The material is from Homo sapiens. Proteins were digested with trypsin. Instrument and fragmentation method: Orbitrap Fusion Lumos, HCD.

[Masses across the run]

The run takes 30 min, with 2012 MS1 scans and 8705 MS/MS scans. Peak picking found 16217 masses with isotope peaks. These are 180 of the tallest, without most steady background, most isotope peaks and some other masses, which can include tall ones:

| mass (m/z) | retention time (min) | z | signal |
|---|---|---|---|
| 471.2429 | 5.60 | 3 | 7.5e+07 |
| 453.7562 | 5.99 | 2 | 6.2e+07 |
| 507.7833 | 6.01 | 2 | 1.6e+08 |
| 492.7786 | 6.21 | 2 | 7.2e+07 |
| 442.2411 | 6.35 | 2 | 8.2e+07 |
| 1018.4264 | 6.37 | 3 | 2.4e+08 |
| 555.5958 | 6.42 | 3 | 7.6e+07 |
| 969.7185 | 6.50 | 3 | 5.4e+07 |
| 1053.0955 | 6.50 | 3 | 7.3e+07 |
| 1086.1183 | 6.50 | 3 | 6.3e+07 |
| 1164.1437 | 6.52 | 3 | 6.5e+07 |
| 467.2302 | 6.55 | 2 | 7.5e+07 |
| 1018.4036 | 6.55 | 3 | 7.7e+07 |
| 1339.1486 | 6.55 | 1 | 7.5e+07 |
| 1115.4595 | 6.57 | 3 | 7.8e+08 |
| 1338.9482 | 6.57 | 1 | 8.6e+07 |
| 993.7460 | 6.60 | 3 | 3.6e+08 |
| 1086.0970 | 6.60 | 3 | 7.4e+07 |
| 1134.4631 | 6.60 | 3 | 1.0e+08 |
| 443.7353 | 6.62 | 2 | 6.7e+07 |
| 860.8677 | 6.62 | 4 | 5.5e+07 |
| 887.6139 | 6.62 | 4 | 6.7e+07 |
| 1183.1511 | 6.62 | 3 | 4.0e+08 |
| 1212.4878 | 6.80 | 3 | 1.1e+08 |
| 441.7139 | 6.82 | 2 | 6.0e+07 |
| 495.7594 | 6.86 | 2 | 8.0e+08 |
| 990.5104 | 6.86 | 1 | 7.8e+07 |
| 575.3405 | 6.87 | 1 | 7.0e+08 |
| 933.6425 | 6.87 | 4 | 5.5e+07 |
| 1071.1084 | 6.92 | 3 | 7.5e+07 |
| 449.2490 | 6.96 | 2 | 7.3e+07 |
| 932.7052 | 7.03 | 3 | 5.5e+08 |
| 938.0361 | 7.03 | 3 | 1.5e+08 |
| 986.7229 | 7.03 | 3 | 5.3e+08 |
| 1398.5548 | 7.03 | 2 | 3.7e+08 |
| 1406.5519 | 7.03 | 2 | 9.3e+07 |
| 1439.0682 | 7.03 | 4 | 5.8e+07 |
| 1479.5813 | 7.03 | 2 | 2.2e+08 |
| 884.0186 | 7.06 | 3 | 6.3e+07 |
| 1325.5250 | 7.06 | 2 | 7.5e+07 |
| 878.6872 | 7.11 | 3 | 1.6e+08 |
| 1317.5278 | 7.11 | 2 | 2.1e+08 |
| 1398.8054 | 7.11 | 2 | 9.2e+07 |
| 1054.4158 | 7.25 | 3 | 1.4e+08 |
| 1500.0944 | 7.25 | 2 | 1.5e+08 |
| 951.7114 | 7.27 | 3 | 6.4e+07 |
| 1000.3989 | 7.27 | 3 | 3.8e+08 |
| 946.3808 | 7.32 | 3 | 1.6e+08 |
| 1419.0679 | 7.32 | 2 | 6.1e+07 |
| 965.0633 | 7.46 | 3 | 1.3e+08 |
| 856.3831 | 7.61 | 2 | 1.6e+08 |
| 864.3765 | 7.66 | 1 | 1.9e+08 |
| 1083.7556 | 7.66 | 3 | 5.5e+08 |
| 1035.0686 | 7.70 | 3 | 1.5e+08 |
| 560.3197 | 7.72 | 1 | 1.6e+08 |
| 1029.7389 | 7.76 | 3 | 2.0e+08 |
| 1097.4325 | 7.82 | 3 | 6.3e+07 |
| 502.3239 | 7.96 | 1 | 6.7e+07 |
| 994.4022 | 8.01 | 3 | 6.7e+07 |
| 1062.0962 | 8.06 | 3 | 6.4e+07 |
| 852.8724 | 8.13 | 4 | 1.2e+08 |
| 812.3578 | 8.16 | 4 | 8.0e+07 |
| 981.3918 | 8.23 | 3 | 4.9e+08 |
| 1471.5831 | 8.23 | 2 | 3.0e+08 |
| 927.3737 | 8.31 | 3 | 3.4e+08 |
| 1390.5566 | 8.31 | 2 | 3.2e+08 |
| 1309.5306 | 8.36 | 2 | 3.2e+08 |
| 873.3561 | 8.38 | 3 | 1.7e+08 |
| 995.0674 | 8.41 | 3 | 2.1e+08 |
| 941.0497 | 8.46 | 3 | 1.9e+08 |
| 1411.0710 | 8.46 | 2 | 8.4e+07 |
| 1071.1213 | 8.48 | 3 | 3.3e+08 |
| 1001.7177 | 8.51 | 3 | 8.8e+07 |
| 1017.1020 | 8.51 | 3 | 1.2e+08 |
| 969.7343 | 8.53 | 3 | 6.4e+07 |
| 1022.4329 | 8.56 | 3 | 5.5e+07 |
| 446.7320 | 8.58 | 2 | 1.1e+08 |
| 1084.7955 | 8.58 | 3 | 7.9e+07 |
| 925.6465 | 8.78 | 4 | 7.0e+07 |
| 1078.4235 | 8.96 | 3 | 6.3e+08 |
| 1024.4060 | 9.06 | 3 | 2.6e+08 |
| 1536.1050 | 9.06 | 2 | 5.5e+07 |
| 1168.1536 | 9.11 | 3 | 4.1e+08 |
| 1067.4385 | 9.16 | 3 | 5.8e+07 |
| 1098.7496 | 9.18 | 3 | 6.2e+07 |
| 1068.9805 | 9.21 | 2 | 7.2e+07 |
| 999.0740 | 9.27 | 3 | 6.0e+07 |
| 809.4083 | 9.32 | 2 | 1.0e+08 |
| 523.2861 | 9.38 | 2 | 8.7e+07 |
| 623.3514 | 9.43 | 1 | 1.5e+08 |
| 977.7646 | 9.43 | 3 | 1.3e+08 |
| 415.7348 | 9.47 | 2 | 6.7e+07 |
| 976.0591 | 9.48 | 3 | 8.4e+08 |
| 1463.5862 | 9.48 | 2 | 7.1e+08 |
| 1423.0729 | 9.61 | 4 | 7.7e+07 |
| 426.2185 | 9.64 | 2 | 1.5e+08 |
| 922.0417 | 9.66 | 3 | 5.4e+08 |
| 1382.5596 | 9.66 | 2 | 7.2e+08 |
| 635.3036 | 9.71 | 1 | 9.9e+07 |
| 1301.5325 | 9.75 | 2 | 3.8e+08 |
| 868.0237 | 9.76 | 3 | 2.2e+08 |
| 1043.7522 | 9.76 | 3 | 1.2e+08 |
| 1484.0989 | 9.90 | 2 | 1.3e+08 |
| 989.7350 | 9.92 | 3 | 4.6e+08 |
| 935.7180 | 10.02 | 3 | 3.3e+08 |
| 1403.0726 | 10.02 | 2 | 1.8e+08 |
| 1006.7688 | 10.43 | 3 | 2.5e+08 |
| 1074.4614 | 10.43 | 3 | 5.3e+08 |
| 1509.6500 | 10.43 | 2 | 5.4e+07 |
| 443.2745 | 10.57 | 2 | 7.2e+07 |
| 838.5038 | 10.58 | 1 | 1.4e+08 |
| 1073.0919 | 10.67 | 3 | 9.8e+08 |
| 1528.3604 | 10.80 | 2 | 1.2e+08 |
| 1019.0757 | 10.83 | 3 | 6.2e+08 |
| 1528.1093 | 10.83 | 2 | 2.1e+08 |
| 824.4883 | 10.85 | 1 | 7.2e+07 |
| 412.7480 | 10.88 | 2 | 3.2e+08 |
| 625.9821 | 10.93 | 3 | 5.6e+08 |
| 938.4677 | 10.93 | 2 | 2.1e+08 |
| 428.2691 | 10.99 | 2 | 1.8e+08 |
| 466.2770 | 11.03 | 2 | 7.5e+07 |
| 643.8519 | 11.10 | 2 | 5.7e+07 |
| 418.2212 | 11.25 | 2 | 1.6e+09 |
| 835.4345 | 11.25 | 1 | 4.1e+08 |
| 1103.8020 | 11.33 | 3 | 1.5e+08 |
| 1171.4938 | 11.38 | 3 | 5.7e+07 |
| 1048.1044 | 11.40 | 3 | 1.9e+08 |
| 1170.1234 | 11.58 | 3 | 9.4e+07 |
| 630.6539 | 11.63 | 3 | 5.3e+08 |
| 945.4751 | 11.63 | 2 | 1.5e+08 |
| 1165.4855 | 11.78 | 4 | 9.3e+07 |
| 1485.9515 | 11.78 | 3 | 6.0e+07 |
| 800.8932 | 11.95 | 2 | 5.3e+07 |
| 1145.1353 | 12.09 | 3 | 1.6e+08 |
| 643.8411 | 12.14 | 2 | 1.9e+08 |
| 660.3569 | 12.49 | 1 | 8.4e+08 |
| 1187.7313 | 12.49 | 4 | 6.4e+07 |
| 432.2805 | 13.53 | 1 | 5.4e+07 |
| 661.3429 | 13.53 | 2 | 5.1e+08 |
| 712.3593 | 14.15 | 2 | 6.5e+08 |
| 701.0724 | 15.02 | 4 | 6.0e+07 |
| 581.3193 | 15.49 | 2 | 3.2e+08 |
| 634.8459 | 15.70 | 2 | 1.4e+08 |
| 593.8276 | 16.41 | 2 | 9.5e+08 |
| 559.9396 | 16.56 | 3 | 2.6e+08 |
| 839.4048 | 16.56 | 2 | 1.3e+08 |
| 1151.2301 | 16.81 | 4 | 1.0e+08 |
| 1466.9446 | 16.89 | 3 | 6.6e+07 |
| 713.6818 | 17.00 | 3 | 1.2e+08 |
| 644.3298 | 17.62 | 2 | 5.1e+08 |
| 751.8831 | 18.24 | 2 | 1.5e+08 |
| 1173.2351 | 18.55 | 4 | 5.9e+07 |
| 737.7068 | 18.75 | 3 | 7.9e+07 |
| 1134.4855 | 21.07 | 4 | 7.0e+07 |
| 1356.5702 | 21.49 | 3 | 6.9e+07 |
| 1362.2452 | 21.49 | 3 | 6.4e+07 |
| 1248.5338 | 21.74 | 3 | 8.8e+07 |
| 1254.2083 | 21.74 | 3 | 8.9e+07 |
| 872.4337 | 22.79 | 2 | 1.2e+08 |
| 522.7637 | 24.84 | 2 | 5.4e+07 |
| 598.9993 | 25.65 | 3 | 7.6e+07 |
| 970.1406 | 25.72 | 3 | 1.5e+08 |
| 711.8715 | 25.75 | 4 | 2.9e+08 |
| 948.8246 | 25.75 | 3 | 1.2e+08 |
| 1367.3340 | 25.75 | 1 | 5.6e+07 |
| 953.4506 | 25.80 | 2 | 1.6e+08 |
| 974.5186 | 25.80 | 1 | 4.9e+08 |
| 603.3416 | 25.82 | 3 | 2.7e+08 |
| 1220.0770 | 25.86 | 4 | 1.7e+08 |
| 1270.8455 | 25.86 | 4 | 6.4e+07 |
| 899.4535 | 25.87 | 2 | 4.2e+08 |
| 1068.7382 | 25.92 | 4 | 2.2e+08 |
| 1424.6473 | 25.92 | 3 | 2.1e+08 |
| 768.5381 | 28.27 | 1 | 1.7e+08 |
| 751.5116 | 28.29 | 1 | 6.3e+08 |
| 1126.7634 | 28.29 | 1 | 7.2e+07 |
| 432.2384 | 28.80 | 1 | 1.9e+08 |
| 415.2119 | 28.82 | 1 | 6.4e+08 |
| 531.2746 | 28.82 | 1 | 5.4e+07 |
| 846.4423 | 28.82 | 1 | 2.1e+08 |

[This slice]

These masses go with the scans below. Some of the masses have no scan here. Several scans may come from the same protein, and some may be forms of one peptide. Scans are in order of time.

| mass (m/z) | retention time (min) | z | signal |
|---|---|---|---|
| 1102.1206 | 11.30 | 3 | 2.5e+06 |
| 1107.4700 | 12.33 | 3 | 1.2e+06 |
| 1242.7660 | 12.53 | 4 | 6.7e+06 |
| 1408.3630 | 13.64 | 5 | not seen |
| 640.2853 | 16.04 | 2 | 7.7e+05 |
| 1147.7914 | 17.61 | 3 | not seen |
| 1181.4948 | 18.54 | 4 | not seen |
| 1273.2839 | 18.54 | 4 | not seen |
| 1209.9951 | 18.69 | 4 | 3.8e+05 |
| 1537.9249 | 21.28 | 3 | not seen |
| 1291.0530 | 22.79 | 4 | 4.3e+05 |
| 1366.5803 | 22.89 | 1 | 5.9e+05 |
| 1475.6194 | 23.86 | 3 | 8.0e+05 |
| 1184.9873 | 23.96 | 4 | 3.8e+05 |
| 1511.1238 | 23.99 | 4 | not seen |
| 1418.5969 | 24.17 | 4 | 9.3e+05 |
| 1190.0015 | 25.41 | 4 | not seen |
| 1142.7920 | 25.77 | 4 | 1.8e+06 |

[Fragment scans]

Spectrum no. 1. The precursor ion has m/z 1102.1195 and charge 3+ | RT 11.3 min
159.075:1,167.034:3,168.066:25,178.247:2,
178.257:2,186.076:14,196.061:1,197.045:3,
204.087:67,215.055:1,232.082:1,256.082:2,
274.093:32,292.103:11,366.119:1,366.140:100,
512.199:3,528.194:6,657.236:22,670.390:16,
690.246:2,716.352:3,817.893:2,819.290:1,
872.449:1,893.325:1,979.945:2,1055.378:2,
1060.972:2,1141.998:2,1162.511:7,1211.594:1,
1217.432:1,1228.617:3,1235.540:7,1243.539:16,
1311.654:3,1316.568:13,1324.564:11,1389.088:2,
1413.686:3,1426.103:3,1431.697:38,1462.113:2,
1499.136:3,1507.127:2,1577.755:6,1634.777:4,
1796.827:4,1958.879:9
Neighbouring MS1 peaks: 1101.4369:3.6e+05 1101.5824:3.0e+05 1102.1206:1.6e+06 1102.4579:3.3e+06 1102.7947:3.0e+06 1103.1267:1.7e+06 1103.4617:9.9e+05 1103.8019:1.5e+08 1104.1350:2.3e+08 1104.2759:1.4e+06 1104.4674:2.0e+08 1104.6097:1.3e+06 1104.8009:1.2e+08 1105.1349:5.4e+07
Fragment ions:
670.390 y(6)
872.449 y(8)
168.066 oxonium HexNAc-2H2O
186.076 oxonium HexNAc-H2O
204.087 oxonium HexNAc
274.093 oxonium NeuAc-H2O
292.103 oxonium NeuAc
366.140 oxonium HexHexNAc
528.194 oxonium Hex2HexNAc
657.236 oxonium HexHexNAcNeuAc
716.352 Y1++
817.893 Y2++
979.945 Y4++
1060.972 Y5++
1228.617 Y0
1431.697 Y1
1634.777 Y2
1796.827 Y3
1958.879 Y4
Sequence: ENISDPTSPLR carrying about 2076 Da of N-glycan of unsettled composition, fairly confident, 90%

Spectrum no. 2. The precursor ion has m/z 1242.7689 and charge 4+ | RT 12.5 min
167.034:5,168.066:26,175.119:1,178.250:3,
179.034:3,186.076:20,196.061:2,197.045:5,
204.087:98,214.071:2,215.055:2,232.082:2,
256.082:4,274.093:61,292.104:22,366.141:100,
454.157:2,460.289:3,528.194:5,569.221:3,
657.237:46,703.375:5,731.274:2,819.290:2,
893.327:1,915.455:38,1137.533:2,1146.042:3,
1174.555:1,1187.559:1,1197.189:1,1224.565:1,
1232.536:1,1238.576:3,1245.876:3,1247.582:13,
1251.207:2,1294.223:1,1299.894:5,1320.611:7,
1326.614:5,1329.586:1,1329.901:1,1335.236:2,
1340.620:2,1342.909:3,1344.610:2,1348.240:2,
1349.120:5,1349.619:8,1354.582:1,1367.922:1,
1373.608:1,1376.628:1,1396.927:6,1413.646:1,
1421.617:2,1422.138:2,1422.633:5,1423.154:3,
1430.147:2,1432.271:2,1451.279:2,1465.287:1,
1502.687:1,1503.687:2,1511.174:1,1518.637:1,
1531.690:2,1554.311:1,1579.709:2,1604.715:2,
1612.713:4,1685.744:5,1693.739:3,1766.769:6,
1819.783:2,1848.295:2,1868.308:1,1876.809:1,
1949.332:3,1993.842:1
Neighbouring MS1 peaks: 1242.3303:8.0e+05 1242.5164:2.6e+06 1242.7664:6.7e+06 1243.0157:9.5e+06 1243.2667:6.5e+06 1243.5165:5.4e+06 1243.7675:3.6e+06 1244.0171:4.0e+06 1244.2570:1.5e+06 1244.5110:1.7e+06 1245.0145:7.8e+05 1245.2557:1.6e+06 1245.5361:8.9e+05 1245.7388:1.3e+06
Fragment ions: no ion series assigned
Sequence: unidentified

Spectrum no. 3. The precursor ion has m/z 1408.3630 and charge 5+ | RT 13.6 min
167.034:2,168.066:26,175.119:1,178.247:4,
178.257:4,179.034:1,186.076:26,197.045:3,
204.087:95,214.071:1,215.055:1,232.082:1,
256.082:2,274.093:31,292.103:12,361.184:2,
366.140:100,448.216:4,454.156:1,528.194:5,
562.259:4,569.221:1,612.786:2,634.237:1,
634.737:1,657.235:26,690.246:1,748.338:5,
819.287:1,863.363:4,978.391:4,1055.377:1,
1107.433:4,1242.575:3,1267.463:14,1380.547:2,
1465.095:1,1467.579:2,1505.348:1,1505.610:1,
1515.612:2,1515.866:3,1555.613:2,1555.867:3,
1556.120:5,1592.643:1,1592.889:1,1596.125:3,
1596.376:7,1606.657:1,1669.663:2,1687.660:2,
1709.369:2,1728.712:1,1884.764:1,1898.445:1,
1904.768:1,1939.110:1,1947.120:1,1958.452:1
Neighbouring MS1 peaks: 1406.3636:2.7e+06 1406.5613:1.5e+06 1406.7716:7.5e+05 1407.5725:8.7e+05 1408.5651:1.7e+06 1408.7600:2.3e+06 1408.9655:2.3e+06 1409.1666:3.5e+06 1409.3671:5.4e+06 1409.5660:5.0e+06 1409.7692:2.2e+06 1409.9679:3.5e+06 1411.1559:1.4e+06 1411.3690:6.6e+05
Fragment ions: no ion series assigned
Sequence: unknown

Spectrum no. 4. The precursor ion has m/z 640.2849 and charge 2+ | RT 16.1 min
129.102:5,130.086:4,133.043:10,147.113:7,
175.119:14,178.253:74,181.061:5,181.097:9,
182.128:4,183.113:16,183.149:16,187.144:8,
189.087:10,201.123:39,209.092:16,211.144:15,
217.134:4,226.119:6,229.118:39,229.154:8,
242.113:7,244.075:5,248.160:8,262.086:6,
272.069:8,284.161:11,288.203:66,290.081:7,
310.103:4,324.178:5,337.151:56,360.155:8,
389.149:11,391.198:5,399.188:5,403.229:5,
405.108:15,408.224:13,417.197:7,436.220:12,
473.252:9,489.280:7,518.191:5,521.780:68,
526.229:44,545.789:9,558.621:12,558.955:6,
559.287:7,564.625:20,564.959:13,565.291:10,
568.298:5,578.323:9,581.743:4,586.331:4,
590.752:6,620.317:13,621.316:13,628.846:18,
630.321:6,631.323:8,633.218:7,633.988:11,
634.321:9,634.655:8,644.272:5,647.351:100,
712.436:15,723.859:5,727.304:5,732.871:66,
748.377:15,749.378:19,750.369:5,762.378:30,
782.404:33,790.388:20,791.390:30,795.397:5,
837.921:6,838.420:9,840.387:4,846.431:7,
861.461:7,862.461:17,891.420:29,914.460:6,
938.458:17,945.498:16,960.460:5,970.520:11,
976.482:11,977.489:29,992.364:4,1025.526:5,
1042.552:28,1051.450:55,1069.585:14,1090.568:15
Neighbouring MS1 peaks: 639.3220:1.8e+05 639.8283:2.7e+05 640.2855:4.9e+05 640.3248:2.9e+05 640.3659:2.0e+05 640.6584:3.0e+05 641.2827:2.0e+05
Fragment ions:
175.119 y(1)
288.203 y(2)
403.229 y(3)
647.351 y(5)
324.178 y(5)++
762.378 y(6)
891.420 y(7)
1051.450 y(8)
526.229 y(8)++
590.752 y(9)++
229.118 b(2)
389.149 b(3)
518.191 b(4)
633.218 b(5)
992.364 b(8)
630.321 y(5)-NH3
581.743 y(9)-H2O++
201.123 a(2)
360.155 int. DPF
405.108 int. C(cam)ED
133.043 imm C(cam)
Sequence: VEC(cam)EDPFDLR, confident, 99%

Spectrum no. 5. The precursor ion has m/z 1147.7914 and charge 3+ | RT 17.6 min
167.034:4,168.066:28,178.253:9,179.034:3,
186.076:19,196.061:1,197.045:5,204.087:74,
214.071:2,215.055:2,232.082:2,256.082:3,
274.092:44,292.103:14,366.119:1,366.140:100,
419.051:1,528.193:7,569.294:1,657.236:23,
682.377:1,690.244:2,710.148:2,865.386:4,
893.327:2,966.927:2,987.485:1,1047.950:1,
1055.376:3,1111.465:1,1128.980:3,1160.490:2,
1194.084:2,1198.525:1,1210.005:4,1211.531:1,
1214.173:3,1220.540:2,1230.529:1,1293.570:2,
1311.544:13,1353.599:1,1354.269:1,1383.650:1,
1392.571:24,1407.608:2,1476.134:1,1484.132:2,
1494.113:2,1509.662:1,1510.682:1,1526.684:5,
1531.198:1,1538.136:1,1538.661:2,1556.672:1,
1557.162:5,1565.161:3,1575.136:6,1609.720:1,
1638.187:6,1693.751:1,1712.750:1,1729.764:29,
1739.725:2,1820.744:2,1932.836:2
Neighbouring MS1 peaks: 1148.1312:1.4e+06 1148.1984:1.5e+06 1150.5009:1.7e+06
Fragment ions:
569.294 y(5)
682.377 y(6)
987.485 y(9)
168.066 oxonium HexNAc-2H2O
186.076 oxonium HexNAc-H2O
204.087 oxonium HexNAc
274.092 oxonium NeuAc-H2O
292.103 oxonium NeuAc
366.140 oxonium HexHexNAc
528.193 oxonium Hex2HexNAc
657.236 oxonium HexHexNAcNeuAc
865.386 Y1++
966.927 Y2++
1047.950 Y3++
1128.980 Y4++
1210.005 Y5++
1526.684 Y0
1729.764 Y1
1932.836 Y2
Sequence: YDFN(HexNAc4Hex5NeuAc1)SSMLYSTAK isolated at M+1, fairly confident, 90%

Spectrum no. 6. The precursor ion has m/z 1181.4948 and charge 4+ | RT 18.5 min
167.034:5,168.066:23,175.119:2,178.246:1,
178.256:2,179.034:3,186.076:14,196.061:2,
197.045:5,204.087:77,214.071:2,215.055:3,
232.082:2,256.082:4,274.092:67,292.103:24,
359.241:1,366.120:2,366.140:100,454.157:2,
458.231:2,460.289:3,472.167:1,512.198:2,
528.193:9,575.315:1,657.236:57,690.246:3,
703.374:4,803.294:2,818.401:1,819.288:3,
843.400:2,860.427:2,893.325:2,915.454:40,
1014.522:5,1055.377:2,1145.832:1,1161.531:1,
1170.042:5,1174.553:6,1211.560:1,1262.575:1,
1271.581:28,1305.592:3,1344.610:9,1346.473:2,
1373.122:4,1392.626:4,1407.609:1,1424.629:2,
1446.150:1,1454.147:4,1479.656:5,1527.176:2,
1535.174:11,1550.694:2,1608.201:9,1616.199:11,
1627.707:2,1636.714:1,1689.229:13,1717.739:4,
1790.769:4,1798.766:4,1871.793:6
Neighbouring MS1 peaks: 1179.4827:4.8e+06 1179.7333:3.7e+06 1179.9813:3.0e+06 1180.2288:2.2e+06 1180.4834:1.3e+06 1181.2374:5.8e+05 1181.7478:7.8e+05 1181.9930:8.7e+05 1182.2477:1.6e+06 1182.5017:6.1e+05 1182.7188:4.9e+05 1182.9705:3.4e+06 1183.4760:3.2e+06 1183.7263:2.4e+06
Fragment ions:
175.119 y(1)
359.241 y(3)
460.289 y(4)
575.315 y(5)
703.374 y(6)
818.401 y(7)
915.454 y(8)
458.231 y(8)++
1014.522 y(9)
1174.553 y(10)
1305.592 y(11)
1392.626 y(12)
1479.656 y(13)
1550.694 y(14)
860.427 b(8)
1424.629 b(13)
1636.714 b(15)
843.400 b(8)-NH3
1407.609 b(13)-NH3
168.066 oxonium HexNAc-2H2O
186.076 oxonium HexNAc-H2O
204.087 oxonium HexNAc
274.092 oxonium NeuAc-H2O
292.103 oxonium NeuAc
366.140 oxonium HexHexNAc
512.198 oxonium HexHexNAcFuc
528.193 oxonium Hex2HexNAc
657.236 oxonium HexHexNAcNeuAc
1170.042 Y0++
1271.581 Y1++
1344.610 Y1+Fuc++
1373.122 Y2++
1446.150 Y2+Fuc++
1454.147 Y3++
1535.174 Y4++
1616.199 Y5++
Sequence: GLTFQQNASSMC(cam)VPDQDTAIR plus an N-glycan near 2384 Da; its composition is open, fairly confident, 90%

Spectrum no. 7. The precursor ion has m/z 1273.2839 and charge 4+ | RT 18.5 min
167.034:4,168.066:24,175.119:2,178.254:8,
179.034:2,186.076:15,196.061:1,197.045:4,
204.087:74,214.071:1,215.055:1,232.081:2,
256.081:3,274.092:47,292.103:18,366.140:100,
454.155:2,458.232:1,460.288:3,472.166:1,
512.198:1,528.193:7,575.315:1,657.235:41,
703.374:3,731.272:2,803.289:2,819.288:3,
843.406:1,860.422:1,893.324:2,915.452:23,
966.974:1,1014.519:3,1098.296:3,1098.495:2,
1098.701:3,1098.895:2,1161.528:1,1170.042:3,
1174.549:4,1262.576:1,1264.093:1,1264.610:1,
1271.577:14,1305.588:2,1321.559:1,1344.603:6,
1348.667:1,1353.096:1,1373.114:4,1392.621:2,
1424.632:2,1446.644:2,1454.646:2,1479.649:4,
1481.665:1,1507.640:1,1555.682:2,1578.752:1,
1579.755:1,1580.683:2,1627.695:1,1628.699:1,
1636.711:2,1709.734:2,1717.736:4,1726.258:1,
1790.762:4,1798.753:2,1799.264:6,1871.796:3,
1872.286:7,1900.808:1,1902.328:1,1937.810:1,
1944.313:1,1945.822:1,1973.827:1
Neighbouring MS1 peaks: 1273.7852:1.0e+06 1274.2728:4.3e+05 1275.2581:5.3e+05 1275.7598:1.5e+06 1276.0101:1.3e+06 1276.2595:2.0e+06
Fragment ions:
175.119 y(1)
460.288 y(4)
575.315 y(5)
703.374 y(6)
915.452 y(8)
458.232 y(8)++
1014.519 y(9)
1174.549 y(10)
1305.588 y(11)
1392.621 y(12)
1479.649 y(13)
860.422 b(8)
1424.632 b(13)
1636.711 b(15)
843.406 b(8)-NH3
168.066 oxonium HexNAc-2H2O
186.076 oxonium HexNAc-H2O
204.087 oxonium HexNAc
366.140 oxonium HexHexNAc
512.198 oxonium HexHexNAcFuc
528.193 oxonium Hex2HexNAc
1170.042 Y0++
1271.577 Y1++
1344.603 Y1+Fuc++
1373.114 Y2++
Sequence: GLTFQQNASSMC(cam)VPDQDTAIR plus an N-glycan near 2750 Da; its composition is open, taking the precursor as the M+1 isotope peak, fairly confident, 90%

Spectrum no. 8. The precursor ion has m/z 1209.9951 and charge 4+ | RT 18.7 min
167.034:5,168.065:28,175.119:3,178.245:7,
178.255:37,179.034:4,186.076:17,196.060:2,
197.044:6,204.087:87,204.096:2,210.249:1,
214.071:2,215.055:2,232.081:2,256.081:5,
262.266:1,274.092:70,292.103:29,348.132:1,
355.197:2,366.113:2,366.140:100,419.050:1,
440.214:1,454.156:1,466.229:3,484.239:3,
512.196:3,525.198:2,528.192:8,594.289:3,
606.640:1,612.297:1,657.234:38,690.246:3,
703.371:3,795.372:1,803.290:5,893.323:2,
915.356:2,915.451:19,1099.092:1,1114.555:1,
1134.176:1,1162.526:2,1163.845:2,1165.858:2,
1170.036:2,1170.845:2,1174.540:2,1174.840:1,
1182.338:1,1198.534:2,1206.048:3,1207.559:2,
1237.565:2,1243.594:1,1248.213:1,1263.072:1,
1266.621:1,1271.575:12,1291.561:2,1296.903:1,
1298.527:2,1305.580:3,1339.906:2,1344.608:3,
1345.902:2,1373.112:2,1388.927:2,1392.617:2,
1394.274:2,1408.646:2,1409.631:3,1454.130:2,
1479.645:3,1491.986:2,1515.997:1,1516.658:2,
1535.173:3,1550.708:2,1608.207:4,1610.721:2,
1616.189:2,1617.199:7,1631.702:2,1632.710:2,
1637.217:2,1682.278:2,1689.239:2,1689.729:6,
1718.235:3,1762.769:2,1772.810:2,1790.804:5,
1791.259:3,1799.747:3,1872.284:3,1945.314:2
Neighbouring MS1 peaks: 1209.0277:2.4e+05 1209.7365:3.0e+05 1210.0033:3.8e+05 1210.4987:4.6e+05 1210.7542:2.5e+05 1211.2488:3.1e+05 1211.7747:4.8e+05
Fragment ions:
175.119 y(1)
703.371 y(6)
915.451 y(8)
1174.540 y(10)
1305.580 y(11)
1392.617 y(12)
1479.645 y(13)
1550.708 y(14)
168.065 oxonium HexNAc-2H2O
186.076 oxonium HexNAc-H2O
204.087 oxonium HexNAc
366.140 oxonium HexHexNAc
512.196 oxonium HexHexNAcFuc
528.192 oxonium Hex2HexNAc
1170.036 Y0++
1271.575 Y1++
1344.608 Y1+Fuc++
1373.112 Y2++
1454.130 Y3++
1535.173 Y4++
1616.189 Y5++
440.214 int. VPDQ
Sequence: GLTFQQNASSMC(cam)VPDQDTAIR with an N-glycan of about 2497 Da, composition not settled, taking the precursor as the M+1 isotope peak, fairly confident, 90%

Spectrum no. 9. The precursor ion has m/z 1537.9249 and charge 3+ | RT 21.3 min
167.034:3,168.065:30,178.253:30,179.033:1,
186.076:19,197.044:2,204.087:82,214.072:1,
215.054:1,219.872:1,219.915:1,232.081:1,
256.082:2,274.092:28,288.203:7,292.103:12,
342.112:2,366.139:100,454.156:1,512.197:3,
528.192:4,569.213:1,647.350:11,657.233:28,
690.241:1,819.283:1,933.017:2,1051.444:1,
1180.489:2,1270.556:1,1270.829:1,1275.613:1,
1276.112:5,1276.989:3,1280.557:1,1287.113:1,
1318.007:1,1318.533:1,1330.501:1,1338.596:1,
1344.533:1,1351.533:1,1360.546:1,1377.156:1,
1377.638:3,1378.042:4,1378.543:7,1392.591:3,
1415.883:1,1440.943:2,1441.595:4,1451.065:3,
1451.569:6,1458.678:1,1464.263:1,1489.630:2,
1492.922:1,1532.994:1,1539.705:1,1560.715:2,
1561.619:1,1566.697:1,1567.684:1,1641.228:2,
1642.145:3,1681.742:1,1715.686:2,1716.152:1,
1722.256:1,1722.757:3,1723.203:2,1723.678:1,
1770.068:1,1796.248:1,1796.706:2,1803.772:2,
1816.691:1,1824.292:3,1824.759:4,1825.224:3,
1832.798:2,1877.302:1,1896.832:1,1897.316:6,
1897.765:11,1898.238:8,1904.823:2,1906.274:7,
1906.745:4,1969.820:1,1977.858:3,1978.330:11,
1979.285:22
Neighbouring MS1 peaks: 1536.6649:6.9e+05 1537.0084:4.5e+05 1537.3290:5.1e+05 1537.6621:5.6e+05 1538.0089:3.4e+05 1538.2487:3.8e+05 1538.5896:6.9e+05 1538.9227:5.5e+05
Fragment ions:
288.203 y(2)
647.350 y(5)
1051.444 y(8)
1180.489 y(9)
1566.697 y(12)
1681.742 y(13)
168.065 oxonium HexNAc-2H2O
186.076 oxonium HexNAc-H2O
204.087 oxonium HexNAc
274.092 oxonium NeuAc-H2O
292.103 oxonium NeuAc
366.139 oxonium HexHexNAc
512.197 oxonium HexHexNAcFuc
528.192 oxonium Hex2HexNAc
657.233 oxonium HexHexNAcNeuAc
1378.042 Y1++
1451.065 Y1+Fuc++
1378.543 Y1++ M+1
1451.569 Y1+Fuc++ M+1
Sequence: N(HexNAc4Hex5Fuc1NeuAc1)TC(cam)NHDEDTWVEC(cam)EDPFDLR, fairly confident, 90%

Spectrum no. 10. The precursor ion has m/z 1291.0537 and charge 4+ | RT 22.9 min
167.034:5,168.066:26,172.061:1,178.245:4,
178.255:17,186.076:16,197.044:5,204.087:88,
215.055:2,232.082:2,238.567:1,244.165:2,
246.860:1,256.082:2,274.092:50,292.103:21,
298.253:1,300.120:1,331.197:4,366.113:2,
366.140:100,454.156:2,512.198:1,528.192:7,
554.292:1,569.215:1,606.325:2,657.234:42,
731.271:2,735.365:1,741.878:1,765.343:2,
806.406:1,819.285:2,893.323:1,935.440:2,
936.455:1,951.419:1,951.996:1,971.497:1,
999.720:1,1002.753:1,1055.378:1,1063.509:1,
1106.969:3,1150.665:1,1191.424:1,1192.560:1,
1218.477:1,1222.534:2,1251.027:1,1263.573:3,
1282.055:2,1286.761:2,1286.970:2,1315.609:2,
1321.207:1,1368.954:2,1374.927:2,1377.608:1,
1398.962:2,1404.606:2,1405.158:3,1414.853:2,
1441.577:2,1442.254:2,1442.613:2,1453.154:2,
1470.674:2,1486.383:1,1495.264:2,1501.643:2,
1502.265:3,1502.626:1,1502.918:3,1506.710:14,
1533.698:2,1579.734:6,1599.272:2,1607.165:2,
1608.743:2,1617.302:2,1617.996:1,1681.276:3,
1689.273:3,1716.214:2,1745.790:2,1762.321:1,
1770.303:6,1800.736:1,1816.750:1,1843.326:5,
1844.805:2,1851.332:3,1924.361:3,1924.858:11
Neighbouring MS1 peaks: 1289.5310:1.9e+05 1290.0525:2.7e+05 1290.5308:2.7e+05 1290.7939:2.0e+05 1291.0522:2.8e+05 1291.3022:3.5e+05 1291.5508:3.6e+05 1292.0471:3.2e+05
Fragment ions:
244.165 y(2)
331.197 y(3)
606.325 y(5)
735.365 y(6)
806.406 y(7)
935.440 y(8)
1063.509 y(9)
1192.560 y(10)
1263.573 y(11)
554.292 b(5)
168.066 oxonium HexNAc-2H2O
186.076 oxonium HexNAc-H2O
204.087 oxonium HexNAc
274.092 oxonium NeuAc-H2O
292.103 oxonium NeuAc
366.140 oxonium HexHexNAc
512.198 oxonium HexHexNAcFuc
528.192 oxonium Hex2HexNAc
657.234 oxonium HexHexNAcNeuAc
1506.710 Y1++
1579.734 Y1+Fuc++
1681.276 Y2+Fuc++
1689.273 Y3++
1770.303 Y4++
1851.332 Y5++
Sequence: LPTQN(HexNAc4Hex5Fuc1NeuAc2)ITFQTESSVAEQEAEFQSPK isolated at M+1, fairly confident, 90%

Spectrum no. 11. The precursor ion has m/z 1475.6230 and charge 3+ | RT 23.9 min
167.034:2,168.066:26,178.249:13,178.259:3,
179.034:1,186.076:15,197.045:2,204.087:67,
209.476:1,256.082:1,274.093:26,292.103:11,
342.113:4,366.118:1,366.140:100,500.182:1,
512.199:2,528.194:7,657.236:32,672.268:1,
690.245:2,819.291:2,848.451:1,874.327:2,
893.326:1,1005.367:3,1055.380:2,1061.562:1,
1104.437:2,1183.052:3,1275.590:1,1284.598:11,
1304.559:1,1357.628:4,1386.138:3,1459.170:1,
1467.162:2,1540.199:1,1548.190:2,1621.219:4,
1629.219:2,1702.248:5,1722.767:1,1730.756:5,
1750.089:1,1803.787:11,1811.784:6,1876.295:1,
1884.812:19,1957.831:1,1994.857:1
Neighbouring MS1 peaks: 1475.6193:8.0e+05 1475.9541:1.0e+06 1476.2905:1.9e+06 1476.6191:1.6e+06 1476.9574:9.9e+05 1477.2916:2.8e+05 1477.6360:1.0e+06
Fragment ions:
342.113 y(2)
500.182 y(4)
672.268 y(6)
874.327 y(8)
1005.367 y(9)
1104.437 y(10)
1304.559 y(12)
848.451 b(8)
1061.562 b(10)
168.066 oxonium HexNAc-2H2O
186.076 oxonium HexNAc-H2O
204.087 oxonium HexNAc
274.093 oxonium NeuAc-H2O
292.103 oxonium NeuAc
366.140 oxonium HexHexNAc
512.199 oxonium HexHexNAcFuc
528.194 oxonium Hex2HexNAc
657.236 oxonium HexHexNAcNeuAc
1183.052 Y0++
1284.598 Y1++
1357.628 Y1+Fuc++
1386.138 Y2++
1459.170 Y2+Fuc++
1467.162 Y3++
1548.190 Y4++
1629.219 Y5++
Sequence: STGKPTLYN(HexNAc4Hex5Fuc1NeuAc1)VSLVMSDTAGTC(cam)Y, fairly confident, 90%

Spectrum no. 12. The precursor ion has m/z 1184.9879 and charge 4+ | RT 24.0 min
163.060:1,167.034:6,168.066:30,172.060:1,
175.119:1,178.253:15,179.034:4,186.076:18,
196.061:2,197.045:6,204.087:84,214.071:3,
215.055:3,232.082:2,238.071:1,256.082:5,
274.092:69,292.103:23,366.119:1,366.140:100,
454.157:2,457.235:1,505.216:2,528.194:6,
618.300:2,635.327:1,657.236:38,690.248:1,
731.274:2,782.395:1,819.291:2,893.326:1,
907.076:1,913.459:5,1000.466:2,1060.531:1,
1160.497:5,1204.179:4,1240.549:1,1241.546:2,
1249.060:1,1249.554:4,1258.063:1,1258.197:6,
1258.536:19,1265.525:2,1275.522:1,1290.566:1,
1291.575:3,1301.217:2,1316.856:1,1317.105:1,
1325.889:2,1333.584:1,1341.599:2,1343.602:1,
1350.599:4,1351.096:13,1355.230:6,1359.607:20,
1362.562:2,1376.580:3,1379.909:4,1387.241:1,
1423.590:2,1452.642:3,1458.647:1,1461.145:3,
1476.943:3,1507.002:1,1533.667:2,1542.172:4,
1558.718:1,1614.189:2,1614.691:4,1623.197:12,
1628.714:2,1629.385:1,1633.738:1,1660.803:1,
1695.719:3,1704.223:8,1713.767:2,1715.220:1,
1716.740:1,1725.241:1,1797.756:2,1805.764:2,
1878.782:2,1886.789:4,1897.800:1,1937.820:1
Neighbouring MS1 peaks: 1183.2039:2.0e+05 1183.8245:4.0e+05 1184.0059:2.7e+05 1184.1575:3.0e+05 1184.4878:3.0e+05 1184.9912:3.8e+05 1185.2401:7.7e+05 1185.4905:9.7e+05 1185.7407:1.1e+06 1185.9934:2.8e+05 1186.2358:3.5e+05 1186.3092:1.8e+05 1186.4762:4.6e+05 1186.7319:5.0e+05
Fragment ions:
175.119 y(1)
1000.466 y(8)
1160.497 y(9)
1275.522 y(10)
1376.580 y(11)
635.327 b(5)
782.395 b(6)
505.216 b(4)-NH3
618.300 b(5)-NH3
168.066 oxonium HexNAc-2H2O
186.076 oxonium HexNAc-H2O
204.087 oxonium HexNAc
274.092 oxonium NeuAc-H2O
292.103 oxonium NeuAc
366.140 oxonium HexHexNAc
528.194 oxonium Hex2HexNAc
657.236 oxonium HexHexNAcNeuAc
1258.063 Y0++
1359.607 Y1++
1461.145 Y2++
1542.172 Y3++
1623.197 Y4++
1704.223 Y5++
Sequence: QQQHLFGSNVTDC(cam)SGNFC(cam)LFR plus an N-glycan near 2222 Da; its composition is open, fairly confident, 90%

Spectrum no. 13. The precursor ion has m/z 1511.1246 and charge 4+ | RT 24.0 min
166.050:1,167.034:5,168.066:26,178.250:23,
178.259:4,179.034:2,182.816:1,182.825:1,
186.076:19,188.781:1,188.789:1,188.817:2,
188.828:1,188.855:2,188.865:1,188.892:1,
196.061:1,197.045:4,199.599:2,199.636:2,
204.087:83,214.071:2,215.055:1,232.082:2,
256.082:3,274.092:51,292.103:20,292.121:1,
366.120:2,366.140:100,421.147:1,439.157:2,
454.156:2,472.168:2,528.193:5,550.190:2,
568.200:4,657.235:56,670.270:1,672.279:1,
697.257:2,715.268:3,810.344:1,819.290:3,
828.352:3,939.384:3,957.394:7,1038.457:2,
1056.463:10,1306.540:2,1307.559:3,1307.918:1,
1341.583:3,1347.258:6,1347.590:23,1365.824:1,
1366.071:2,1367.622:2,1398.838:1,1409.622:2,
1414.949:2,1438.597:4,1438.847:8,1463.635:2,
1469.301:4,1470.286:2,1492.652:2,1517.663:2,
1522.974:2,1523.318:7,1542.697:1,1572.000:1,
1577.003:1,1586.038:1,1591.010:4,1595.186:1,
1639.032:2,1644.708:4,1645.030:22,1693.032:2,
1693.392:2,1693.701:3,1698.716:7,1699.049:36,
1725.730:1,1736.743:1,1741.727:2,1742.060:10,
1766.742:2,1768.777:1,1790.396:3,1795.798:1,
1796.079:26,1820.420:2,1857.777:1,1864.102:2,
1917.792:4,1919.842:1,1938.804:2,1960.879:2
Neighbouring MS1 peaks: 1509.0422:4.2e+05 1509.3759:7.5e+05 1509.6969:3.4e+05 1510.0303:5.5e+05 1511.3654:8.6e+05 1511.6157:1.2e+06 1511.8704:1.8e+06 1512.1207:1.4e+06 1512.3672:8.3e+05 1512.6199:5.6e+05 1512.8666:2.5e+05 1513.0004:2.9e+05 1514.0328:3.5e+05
Fragment ions:
672.279 y(5)
439.157 b(4)
568.200 b(5)
715.268 b(6)
828.352 b(7)
957.394 b(8)
1056.463 b(9)
1725.730 b(15)
1367.622 b(24)++
1795.798 y(15)-NH3
421.147 b(4)-H2O
550.190 b(5)-H2O
697.257 b(6)-H2O
810.344 b(7)-H2O
939.384 b(8)-H2O
1038.457 b(9)-H2O
1463.635 b(13)-H2O
1741.727 b(31)-NH3++
168.066 oxonium HexNAc-2H2O
186.076 oxonium HexNAc-H2O
204.087 oxonium HexNAc
274.092 oxonium NeuAc-H2O
292.103 oxonium NeuAc
366.140 oxonium HexHexNAc
528.193 oxonium Hex2HexNAc
657.235 oxonium HexHexNAcNeuAc
1347.258 Y1+++
1414.949 Y2+++
1522.974 Y4+++
1577.003 Y5+++
670.270 int. PEAQED
1347.590 Y1+++ M+1
1523.318 Y4+++ M+1
Sequence: EGDHEFLEVPEAQEDVEATFPVHQPGN(HexNAc4Hex5NeuAc2)YSC(cam)SYR, fairly confident, 90%

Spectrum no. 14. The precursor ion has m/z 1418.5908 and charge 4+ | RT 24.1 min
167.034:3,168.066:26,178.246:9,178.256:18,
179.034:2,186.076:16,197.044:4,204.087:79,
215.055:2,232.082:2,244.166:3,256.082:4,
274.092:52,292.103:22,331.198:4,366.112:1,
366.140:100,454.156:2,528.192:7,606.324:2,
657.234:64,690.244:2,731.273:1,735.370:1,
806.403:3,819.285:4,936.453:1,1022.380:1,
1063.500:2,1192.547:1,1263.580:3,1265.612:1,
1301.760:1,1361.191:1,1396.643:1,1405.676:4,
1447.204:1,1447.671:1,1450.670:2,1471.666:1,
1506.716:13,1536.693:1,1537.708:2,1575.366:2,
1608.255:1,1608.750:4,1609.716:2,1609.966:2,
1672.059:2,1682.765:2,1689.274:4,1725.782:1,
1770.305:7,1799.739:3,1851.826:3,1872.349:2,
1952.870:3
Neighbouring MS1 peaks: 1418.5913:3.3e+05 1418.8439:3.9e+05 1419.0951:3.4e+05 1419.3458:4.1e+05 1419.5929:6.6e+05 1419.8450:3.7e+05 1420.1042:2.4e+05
Fragment ions:
244.166 y(2)
331.198 y(3)
606.324 y(5)
735.370 y(6)
806.403 y(7)
1063.500 y(9)
1192.547 y(10)
1263.580 y(11)
168.066 oxonium HexNAc-2H2O
186.076 oxonium HexNAc-H2O
204.087 oxonium HexNAc
274.092 oxonium NeuAc-H2O
292.103 oxonium NeuAc
366.140 oxonium HexHexNAc
528.192 oxonium Hex2HexNAc
657.234 oxonium HexHexNAcNeuAc
1506.716 Y1++
1608.255 Y2++
1689.274 Y3++
1770.305 Y4++
1608.750 Y2++ M+1
Sequence: LPTQN(HexNAc5Hex6NeuAc3)ITFQTESSVAEQEAEFQSPK isolated at M+1, fairly confident, 90%

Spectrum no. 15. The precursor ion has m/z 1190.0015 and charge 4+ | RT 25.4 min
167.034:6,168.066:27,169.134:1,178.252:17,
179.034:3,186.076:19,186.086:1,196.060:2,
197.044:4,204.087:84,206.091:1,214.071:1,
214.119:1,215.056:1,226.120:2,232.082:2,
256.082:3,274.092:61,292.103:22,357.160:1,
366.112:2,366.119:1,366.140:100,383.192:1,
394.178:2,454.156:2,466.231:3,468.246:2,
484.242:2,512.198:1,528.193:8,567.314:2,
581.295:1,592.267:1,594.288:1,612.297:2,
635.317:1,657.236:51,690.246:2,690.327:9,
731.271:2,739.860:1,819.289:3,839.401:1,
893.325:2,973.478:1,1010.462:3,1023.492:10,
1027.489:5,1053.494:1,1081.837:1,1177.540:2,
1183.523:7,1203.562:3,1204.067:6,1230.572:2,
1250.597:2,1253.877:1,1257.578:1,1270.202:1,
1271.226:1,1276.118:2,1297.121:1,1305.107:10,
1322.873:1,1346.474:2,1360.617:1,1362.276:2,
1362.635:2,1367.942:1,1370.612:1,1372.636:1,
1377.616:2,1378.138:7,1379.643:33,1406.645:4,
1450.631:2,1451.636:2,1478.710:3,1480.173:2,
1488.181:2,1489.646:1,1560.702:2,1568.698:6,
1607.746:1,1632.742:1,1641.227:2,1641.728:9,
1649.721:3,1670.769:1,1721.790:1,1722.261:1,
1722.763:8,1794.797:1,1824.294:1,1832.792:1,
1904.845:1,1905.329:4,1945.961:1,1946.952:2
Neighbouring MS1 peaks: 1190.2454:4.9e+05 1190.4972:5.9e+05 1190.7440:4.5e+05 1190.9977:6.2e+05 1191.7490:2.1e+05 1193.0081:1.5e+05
Fragment ions:
394.178 y(3)
635.317 y(5)
839.401 y(7)
1023.492 y(9)
1183.523 y(10)
592.267 y(10)++
1379.643 y(12)
690.327 y(12)++
1478.710 y(13)
739.860 y(13)++
1607.746 y(14)
1945.961 y(17)
973.478 y(17)++
1053.494 y(18)++
214.119 b(2)
1027.489 b(9)
1010.462 b(9)-NH3
168.066 oxonium HexNAc-2H2O
186.076 oxonium HexNAc-H2O
204.087 oxonium HexNAc
274.092 oxonium NeuAc-H2O
292.103 oxonium NeuAc
366.140 oxonium HexHexNAc
512.198 oxonium HexHexNAcFuc
528.193 oxonium Hex2HexNAc
657.236 oxonium HexHexNAcNeuAc
1203.562 Y0++
1305.107 Y1++
1378.138 Y1+Fuc++
1406.645 Y2++
1568.698 Y4++
1649.721 Y5++
226.120 int. PQ
357.160 int. PVC(cam)
468.246 int. PQLE
567.314 int. PQLEV
1204.067 Y0++ M+1
1946.952 y(17) M+1
Sequence: N(HexNAc4Hex5Fuc1NeuAc2)VSC(cam)PQLEVPVC(cam)PSGFQLSC(cam)K, fairly confident, 90%

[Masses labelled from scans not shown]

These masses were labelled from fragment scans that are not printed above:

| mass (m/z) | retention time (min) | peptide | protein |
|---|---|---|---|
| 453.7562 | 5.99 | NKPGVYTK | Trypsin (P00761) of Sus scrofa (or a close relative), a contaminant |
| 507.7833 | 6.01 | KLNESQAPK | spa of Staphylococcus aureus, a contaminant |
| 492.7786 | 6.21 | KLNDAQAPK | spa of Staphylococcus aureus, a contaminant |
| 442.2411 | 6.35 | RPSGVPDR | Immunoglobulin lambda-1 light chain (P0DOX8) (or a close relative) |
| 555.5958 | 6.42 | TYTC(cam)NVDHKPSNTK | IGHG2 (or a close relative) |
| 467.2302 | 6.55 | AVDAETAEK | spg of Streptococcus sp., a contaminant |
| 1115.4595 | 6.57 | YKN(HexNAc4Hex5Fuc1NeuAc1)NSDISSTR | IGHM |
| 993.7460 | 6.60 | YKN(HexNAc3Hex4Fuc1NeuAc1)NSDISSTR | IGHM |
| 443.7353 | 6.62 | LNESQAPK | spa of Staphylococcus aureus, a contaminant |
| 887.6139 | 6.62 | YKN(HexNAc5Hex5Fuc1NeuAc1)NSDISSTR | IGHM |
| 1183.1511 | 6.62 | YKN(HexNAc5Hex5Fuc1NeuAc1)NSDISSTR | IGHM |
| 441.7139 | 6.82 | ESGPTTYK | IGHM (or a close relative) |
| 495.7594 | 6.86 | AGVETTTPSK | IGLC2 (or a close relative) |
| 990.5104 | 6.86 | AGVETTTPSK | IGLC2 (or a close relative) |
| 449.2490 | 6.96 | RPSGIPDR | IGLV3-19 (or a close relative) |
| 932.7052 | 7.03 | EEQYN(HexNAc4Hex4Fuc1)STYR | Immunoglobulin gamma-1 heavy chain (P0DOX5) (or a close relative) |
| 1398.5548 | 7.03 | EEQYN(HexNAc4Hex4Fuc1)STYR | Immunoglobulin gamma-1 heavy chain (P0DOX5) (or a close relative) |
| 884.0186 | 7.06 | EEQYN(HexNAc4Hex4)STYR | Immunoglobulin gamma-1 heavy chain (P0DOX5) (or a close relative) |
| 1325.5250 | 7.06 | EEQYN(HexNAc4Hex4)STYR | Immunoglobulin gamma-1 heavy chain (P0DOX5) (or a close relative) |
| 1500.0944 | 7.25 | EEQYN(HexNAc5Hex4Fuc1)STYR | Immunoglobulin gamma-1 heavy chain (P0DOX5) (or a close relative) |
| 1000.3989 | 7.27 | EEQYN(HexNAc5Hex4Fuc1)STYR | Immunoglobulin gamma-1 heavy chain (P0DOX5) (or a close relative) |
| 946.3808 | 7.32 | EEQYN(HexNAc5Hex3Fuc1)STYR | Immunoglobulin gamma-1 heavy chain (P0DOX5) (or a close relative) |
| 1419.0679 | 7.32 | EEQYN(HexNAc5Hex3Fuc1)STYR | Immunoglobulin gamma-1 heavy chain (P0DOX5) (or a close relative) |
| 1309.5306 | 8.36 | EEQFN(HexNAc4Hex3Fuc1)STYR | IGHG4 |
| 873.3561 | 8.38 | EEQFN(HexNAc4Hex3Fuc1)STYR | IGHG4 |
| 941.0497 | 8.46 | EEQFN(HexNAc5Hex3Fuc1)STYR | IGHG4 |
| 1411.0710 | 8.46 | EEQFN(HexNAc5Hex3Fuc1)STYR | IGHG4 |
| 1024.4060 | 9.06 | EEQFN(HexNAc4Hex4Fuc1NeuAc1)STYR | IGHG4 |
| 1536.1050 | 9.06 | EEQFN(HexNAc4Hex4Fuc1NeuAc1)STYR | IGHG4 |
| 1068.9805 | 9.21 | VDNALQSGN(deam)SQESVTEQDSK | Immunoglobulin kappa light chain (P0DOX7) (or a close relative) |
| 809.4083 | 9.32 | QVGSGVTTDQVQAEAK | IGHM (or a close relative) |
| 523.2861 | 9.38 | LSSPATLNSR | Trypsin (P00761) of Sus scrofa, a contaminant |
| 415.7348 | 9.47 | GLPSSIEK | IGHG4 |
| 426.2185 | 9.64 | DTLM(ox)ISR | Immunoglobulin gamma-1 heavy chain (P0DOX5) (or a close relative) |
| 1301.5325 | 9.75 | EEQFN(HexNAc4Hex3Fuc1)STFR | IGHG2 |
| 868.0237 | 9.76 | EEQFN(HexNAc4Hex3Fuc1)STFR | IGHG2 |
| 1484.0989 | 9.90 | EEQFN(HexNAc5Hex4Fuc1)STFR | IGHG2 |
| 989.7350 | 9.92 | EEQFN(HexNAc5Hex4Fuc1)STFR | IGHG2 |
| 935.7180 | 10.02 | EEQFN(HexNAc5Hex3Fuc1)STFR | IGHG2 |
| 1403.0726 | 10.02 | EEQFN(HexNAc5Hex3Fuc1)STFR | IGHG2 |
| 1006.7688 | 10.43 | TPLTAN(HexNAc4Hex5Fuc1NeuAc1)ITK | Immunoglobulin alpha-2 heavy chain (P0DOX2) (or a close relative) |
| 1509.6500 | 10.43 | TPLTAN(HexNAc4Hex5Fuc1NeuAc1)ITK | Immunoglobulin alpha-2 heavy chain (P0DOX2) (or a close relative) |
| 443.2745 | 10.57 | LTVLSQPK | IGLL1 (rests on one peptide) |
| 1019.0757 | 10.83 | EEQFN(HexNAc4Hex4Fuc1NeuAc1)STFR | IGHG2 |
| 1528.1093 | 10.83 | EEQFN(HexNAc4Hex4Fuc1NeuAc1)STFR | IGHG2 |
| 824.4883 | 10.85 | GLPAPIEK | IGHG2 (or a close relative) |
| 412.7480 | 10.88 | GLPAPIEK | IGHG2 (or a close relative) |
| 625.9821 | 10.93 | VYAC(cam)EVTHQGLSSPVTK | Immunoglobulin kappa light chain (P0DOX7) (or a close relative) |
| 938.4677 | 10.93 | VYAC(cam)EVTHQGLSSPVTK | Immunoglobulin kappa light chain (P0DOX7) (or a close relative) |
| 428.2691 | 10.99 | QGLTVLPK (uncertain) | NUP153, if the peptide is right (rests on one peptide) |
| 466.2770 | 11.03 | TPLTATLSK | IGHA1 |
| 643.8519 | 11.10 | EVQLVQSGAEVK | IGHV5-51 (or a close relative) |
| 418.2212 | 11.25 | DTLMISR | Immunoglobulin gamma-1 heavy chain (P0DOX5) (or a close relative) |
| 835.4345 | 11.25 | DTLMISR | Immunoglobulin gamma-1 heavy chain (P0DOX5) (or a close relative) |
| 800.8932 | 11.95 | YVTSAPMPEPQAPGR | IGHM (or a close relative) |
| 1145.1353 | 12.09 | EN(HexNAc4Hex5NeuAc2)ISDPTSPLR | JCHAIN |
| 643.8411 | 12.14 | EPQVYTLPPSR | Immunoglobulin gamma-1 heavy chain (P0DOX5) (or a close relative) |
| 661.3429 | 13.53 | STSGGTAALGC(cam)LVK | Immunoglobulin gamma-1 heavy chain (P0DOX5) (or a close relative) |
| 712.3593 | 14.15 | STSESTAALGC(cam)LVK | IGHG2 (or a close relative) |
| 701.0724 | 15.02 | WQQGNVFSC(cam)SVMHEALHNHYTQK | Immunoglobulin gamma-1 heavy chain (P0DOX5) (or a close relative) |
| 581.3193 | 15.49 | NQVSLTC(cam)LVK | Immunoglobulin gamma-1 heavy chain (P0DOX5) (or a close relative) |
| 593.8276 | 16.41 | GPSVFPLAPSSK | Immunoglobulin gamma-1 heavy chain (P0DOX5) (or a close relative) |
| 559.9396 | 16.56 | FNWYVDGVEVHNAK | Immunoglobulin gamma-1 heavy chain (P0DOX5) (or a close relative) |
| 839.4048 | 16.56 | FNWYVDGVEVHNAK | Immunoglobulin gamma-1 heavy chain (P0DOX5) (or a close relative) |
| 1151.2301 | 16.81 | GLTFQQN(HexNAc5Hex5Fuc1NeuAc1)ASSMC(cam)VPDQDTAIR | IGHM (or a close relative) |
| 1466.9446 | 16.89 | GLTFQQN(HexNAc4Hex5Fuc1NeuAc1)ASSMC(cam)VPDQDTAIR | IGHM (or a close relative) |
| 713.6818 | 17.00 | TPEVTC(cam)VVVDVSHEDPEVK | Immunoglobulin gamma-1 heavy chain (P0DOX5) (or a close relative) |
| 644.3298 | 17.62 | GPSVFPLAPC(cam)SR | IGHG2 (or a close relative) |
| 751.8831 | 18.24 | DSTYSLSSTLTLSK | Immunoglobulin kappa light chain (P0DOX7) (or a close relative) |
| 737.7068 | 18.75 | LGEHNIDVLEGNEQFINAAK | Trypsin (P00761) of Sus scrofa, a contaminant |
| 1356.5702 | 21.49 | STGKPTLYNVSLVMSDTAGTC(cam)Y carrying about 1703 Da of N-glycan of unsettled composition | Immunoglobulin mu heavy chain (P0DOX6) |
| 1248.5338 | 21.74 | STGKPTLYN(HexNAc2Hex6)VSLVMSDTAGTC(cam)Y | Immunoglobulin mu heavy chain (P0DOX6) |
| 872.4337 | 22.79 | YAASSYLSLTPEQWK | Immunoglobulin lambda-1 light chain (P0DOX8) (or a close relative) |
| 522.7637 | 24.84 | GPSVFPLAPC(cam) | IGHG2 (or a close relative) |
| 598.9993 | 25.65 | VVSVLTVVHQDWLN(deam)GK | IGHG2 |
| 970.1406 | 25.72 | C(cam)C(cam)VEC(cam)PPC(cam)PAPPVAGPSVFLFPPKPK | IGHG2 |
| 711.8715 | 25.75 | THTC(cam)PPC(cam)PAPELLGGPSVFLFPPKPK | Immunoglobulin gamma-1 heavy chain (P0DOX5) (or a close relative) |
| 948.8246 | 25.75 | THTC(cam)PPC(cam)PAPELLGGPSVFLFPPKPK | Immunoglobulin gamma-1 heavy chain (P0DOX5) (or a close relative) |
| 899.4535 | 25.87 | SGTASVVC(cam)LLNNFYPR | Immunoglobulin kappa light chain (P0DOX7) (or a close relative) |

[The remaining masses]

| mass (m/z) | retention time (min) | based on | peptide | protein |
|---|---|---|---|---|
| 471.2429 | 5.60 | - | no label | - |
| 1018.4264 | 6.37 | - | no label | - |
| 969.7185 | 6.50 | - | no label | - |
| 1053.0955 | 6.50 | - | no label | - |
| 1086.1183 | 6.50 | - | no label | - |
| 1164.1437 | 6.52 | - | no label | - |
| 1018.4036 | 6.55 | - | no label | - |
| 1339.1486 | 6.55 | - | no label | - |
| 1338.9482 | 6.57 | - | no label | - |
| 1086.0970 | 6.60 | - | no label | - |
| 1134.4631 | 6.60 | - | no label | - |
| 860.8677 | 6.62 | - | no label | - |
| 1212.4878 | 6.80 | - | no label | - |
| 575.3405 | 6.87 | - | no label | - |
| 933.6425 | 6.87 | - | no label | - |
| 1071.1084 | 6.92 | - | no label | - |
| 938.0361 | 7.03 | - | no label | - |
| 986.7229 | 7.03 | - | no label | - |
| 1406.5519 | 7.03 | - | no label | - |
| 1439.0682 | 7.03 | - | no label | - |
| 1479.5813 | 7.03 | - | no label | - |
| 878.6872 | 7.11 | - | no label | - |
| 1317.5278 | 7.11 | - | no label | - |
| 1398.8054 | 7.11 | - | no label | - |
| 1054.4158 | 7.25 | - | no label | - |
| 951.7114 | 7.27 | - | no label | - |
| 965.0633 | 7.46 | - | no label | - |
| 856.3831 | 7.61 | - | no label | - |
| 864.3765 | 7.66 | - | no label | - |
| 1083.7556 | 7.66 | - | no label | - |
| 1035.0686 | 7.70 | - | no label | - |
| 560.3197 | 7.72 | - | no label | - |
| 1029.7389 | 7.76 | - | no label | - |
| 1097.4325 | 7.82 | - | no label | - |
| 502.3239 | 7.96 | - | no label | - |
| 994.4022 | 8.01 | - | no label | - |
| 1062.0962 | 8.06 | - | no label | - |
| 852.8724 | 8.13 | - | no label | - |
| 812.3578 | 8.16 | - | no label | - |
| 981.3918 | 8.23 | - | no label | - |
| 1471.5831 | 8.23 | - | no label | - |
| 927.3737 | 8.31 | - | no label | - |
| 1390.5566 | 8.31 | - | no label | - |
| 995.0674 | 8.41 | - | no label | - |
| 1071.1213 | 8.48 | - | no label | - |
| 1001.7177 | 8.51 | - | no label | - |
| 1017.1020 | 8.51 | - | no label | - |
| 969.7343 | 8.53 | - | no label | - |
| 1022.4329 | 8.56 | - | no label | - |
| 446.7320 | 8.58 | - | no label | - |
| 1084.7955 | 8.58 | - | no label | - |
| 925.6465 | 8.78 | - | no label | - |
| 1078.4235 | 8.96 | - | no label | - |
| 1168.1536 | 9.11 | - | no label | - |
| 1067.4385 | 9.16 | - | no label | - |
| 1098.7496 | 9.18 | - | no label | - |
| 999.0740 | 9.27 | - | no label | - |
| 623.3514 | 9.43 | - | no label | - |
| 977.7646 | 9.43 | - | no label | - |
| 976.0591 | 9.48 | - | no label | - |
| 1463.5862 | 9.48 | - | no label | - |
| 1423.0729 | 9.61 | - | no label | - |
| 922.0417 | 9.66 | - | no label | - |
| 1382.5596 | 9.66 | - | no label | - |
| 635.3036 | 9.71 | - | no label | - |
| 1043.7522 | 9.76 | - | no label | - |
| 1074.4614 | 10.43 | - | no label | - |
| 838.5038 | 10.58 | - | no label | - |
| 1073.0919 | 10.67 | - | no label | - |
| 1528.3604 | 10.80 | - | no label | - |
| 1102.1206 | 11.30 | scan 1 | ENISDPTSPLR with an N-glycan of about 2076 Da, composition not settled | JCHAIN |
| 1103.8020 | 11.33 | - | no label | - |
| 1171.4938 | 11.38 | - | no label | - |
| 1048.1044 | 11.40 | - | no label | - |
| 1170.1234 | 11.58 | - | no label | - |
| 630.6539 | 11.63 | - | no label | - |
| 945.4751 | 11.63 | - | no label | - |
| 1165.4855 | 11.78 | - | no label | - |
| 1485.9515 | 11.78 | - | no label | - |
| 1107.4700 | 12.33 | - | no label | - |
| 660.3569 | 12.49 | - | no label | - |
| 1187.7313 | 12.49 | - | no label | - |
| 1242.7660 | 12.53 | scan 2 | no label | - |
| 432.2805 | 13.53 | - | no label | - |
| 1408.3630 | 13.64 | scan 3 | no label | - |
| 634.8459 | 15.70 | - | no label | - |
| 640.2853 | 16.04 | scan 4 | VEC(cam)EDPFDLR | CD5L |
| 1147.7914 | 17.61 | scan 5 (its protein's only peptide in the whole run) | YDFN(HexNAc4Hex5NeuAc1)SSMLYSTAK isolated at M+1 | APOB (rests on one peptide) |
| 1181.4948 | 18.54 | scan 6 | GLTFQQNASSMC(cam)VPDQDTAIR carrying about 2384 Da of N-glycan of unsettled composition | IGHM (or a close relative) |
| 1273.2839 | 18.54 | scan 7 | GLTFQQNASSMC(cam)VPDQDTAIR, glycosylated (about 2750 Da of glycan, composition uncertain), taking the precursor as the M+1 isotope peak | IGHM (or a close relative) |
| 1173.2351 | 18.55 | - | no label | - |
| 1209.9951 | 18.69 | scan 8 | GLTFQQNASSMC(cam)VPDQDTAIR carrying about 2497 Da of N-glycan of unsettled composition, taking the precursor as the M+1 isotope peak | IGHM (or a close relative) |
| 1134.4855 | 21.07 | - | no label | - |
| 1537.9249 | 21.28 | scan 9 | N(HexNAc4Hex5Fuc1NeuAc1)TC(cam)NHDEDTWVEC(cam)EDPFDLR | CD5L |
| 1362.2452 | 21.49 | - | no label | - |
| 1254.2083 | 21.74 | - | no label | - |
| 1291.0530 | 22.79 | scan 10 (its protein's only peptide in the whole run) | LPTQN(HexNAc4Hex5Fuc1NeuAc2)ITFQTESSVAEQEAEFQSPK isolated at M+1 | ITIH4 (rests on one peptide) |
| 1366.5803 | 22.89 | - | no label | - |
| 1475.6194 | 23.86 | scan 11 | STGKPTLYN(HexNAc4Hex5Fuc1NeuAc1)VSLVMSDTAGTC(cam)Y | Immunoglobulin mu heavy chain (P0DOX6) |
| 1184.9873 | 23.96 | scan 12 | QQQHLFGSNVTDC(cam)SGNFC(cam)LFR carrying about 2222 Da of N-glycan of unsettled composition | TF |
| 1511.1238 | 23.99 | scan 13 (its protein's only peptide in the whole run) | EGDHEFLEVPEAQEDVEATFPVHQPGN(HexNAc4Hex5NeuAc2)YSC(cam)SYR | A1BG (rests on one peptide) |
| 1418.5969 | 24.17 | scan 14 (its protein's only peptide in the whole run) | LPTQN(HexNAc5Hex6NeuAc3)ITFQTESSVAEQEAEFQSPK isolated at M+1 | ITIH4 (rests on one peptide) |
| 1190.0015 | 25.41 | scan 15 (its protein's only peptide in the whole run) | N(HexNAc4Hex5Fuc1NeuAc2)VSC(cam)PQLEVPVC(cam)PSGFQLSC(cam)K | VWF (rests on one peptide) |
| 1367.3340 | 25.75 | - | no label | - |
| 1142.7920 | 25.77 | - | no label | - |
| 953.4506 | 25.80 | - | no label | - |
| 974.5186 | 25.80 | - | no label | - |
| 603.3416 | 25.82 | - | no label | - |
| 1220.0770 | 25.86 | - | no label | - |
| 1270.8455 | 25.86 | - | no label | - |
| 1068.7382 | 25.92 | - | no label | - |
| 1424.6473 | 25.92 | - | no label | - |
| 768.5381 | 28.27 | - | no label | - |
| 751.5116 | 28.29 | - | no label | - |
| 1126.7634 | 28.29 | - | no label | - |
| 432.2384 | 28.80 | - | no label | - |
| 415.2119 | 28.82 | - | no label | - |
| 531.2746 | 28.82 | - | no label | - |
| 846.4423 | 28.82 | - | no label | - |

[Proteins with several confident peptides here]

- Scans 4 and 9: 2 peptides of CD5 antigen-like (CD5L, O43866). These scans cover residues 226-245 of its 347 residues.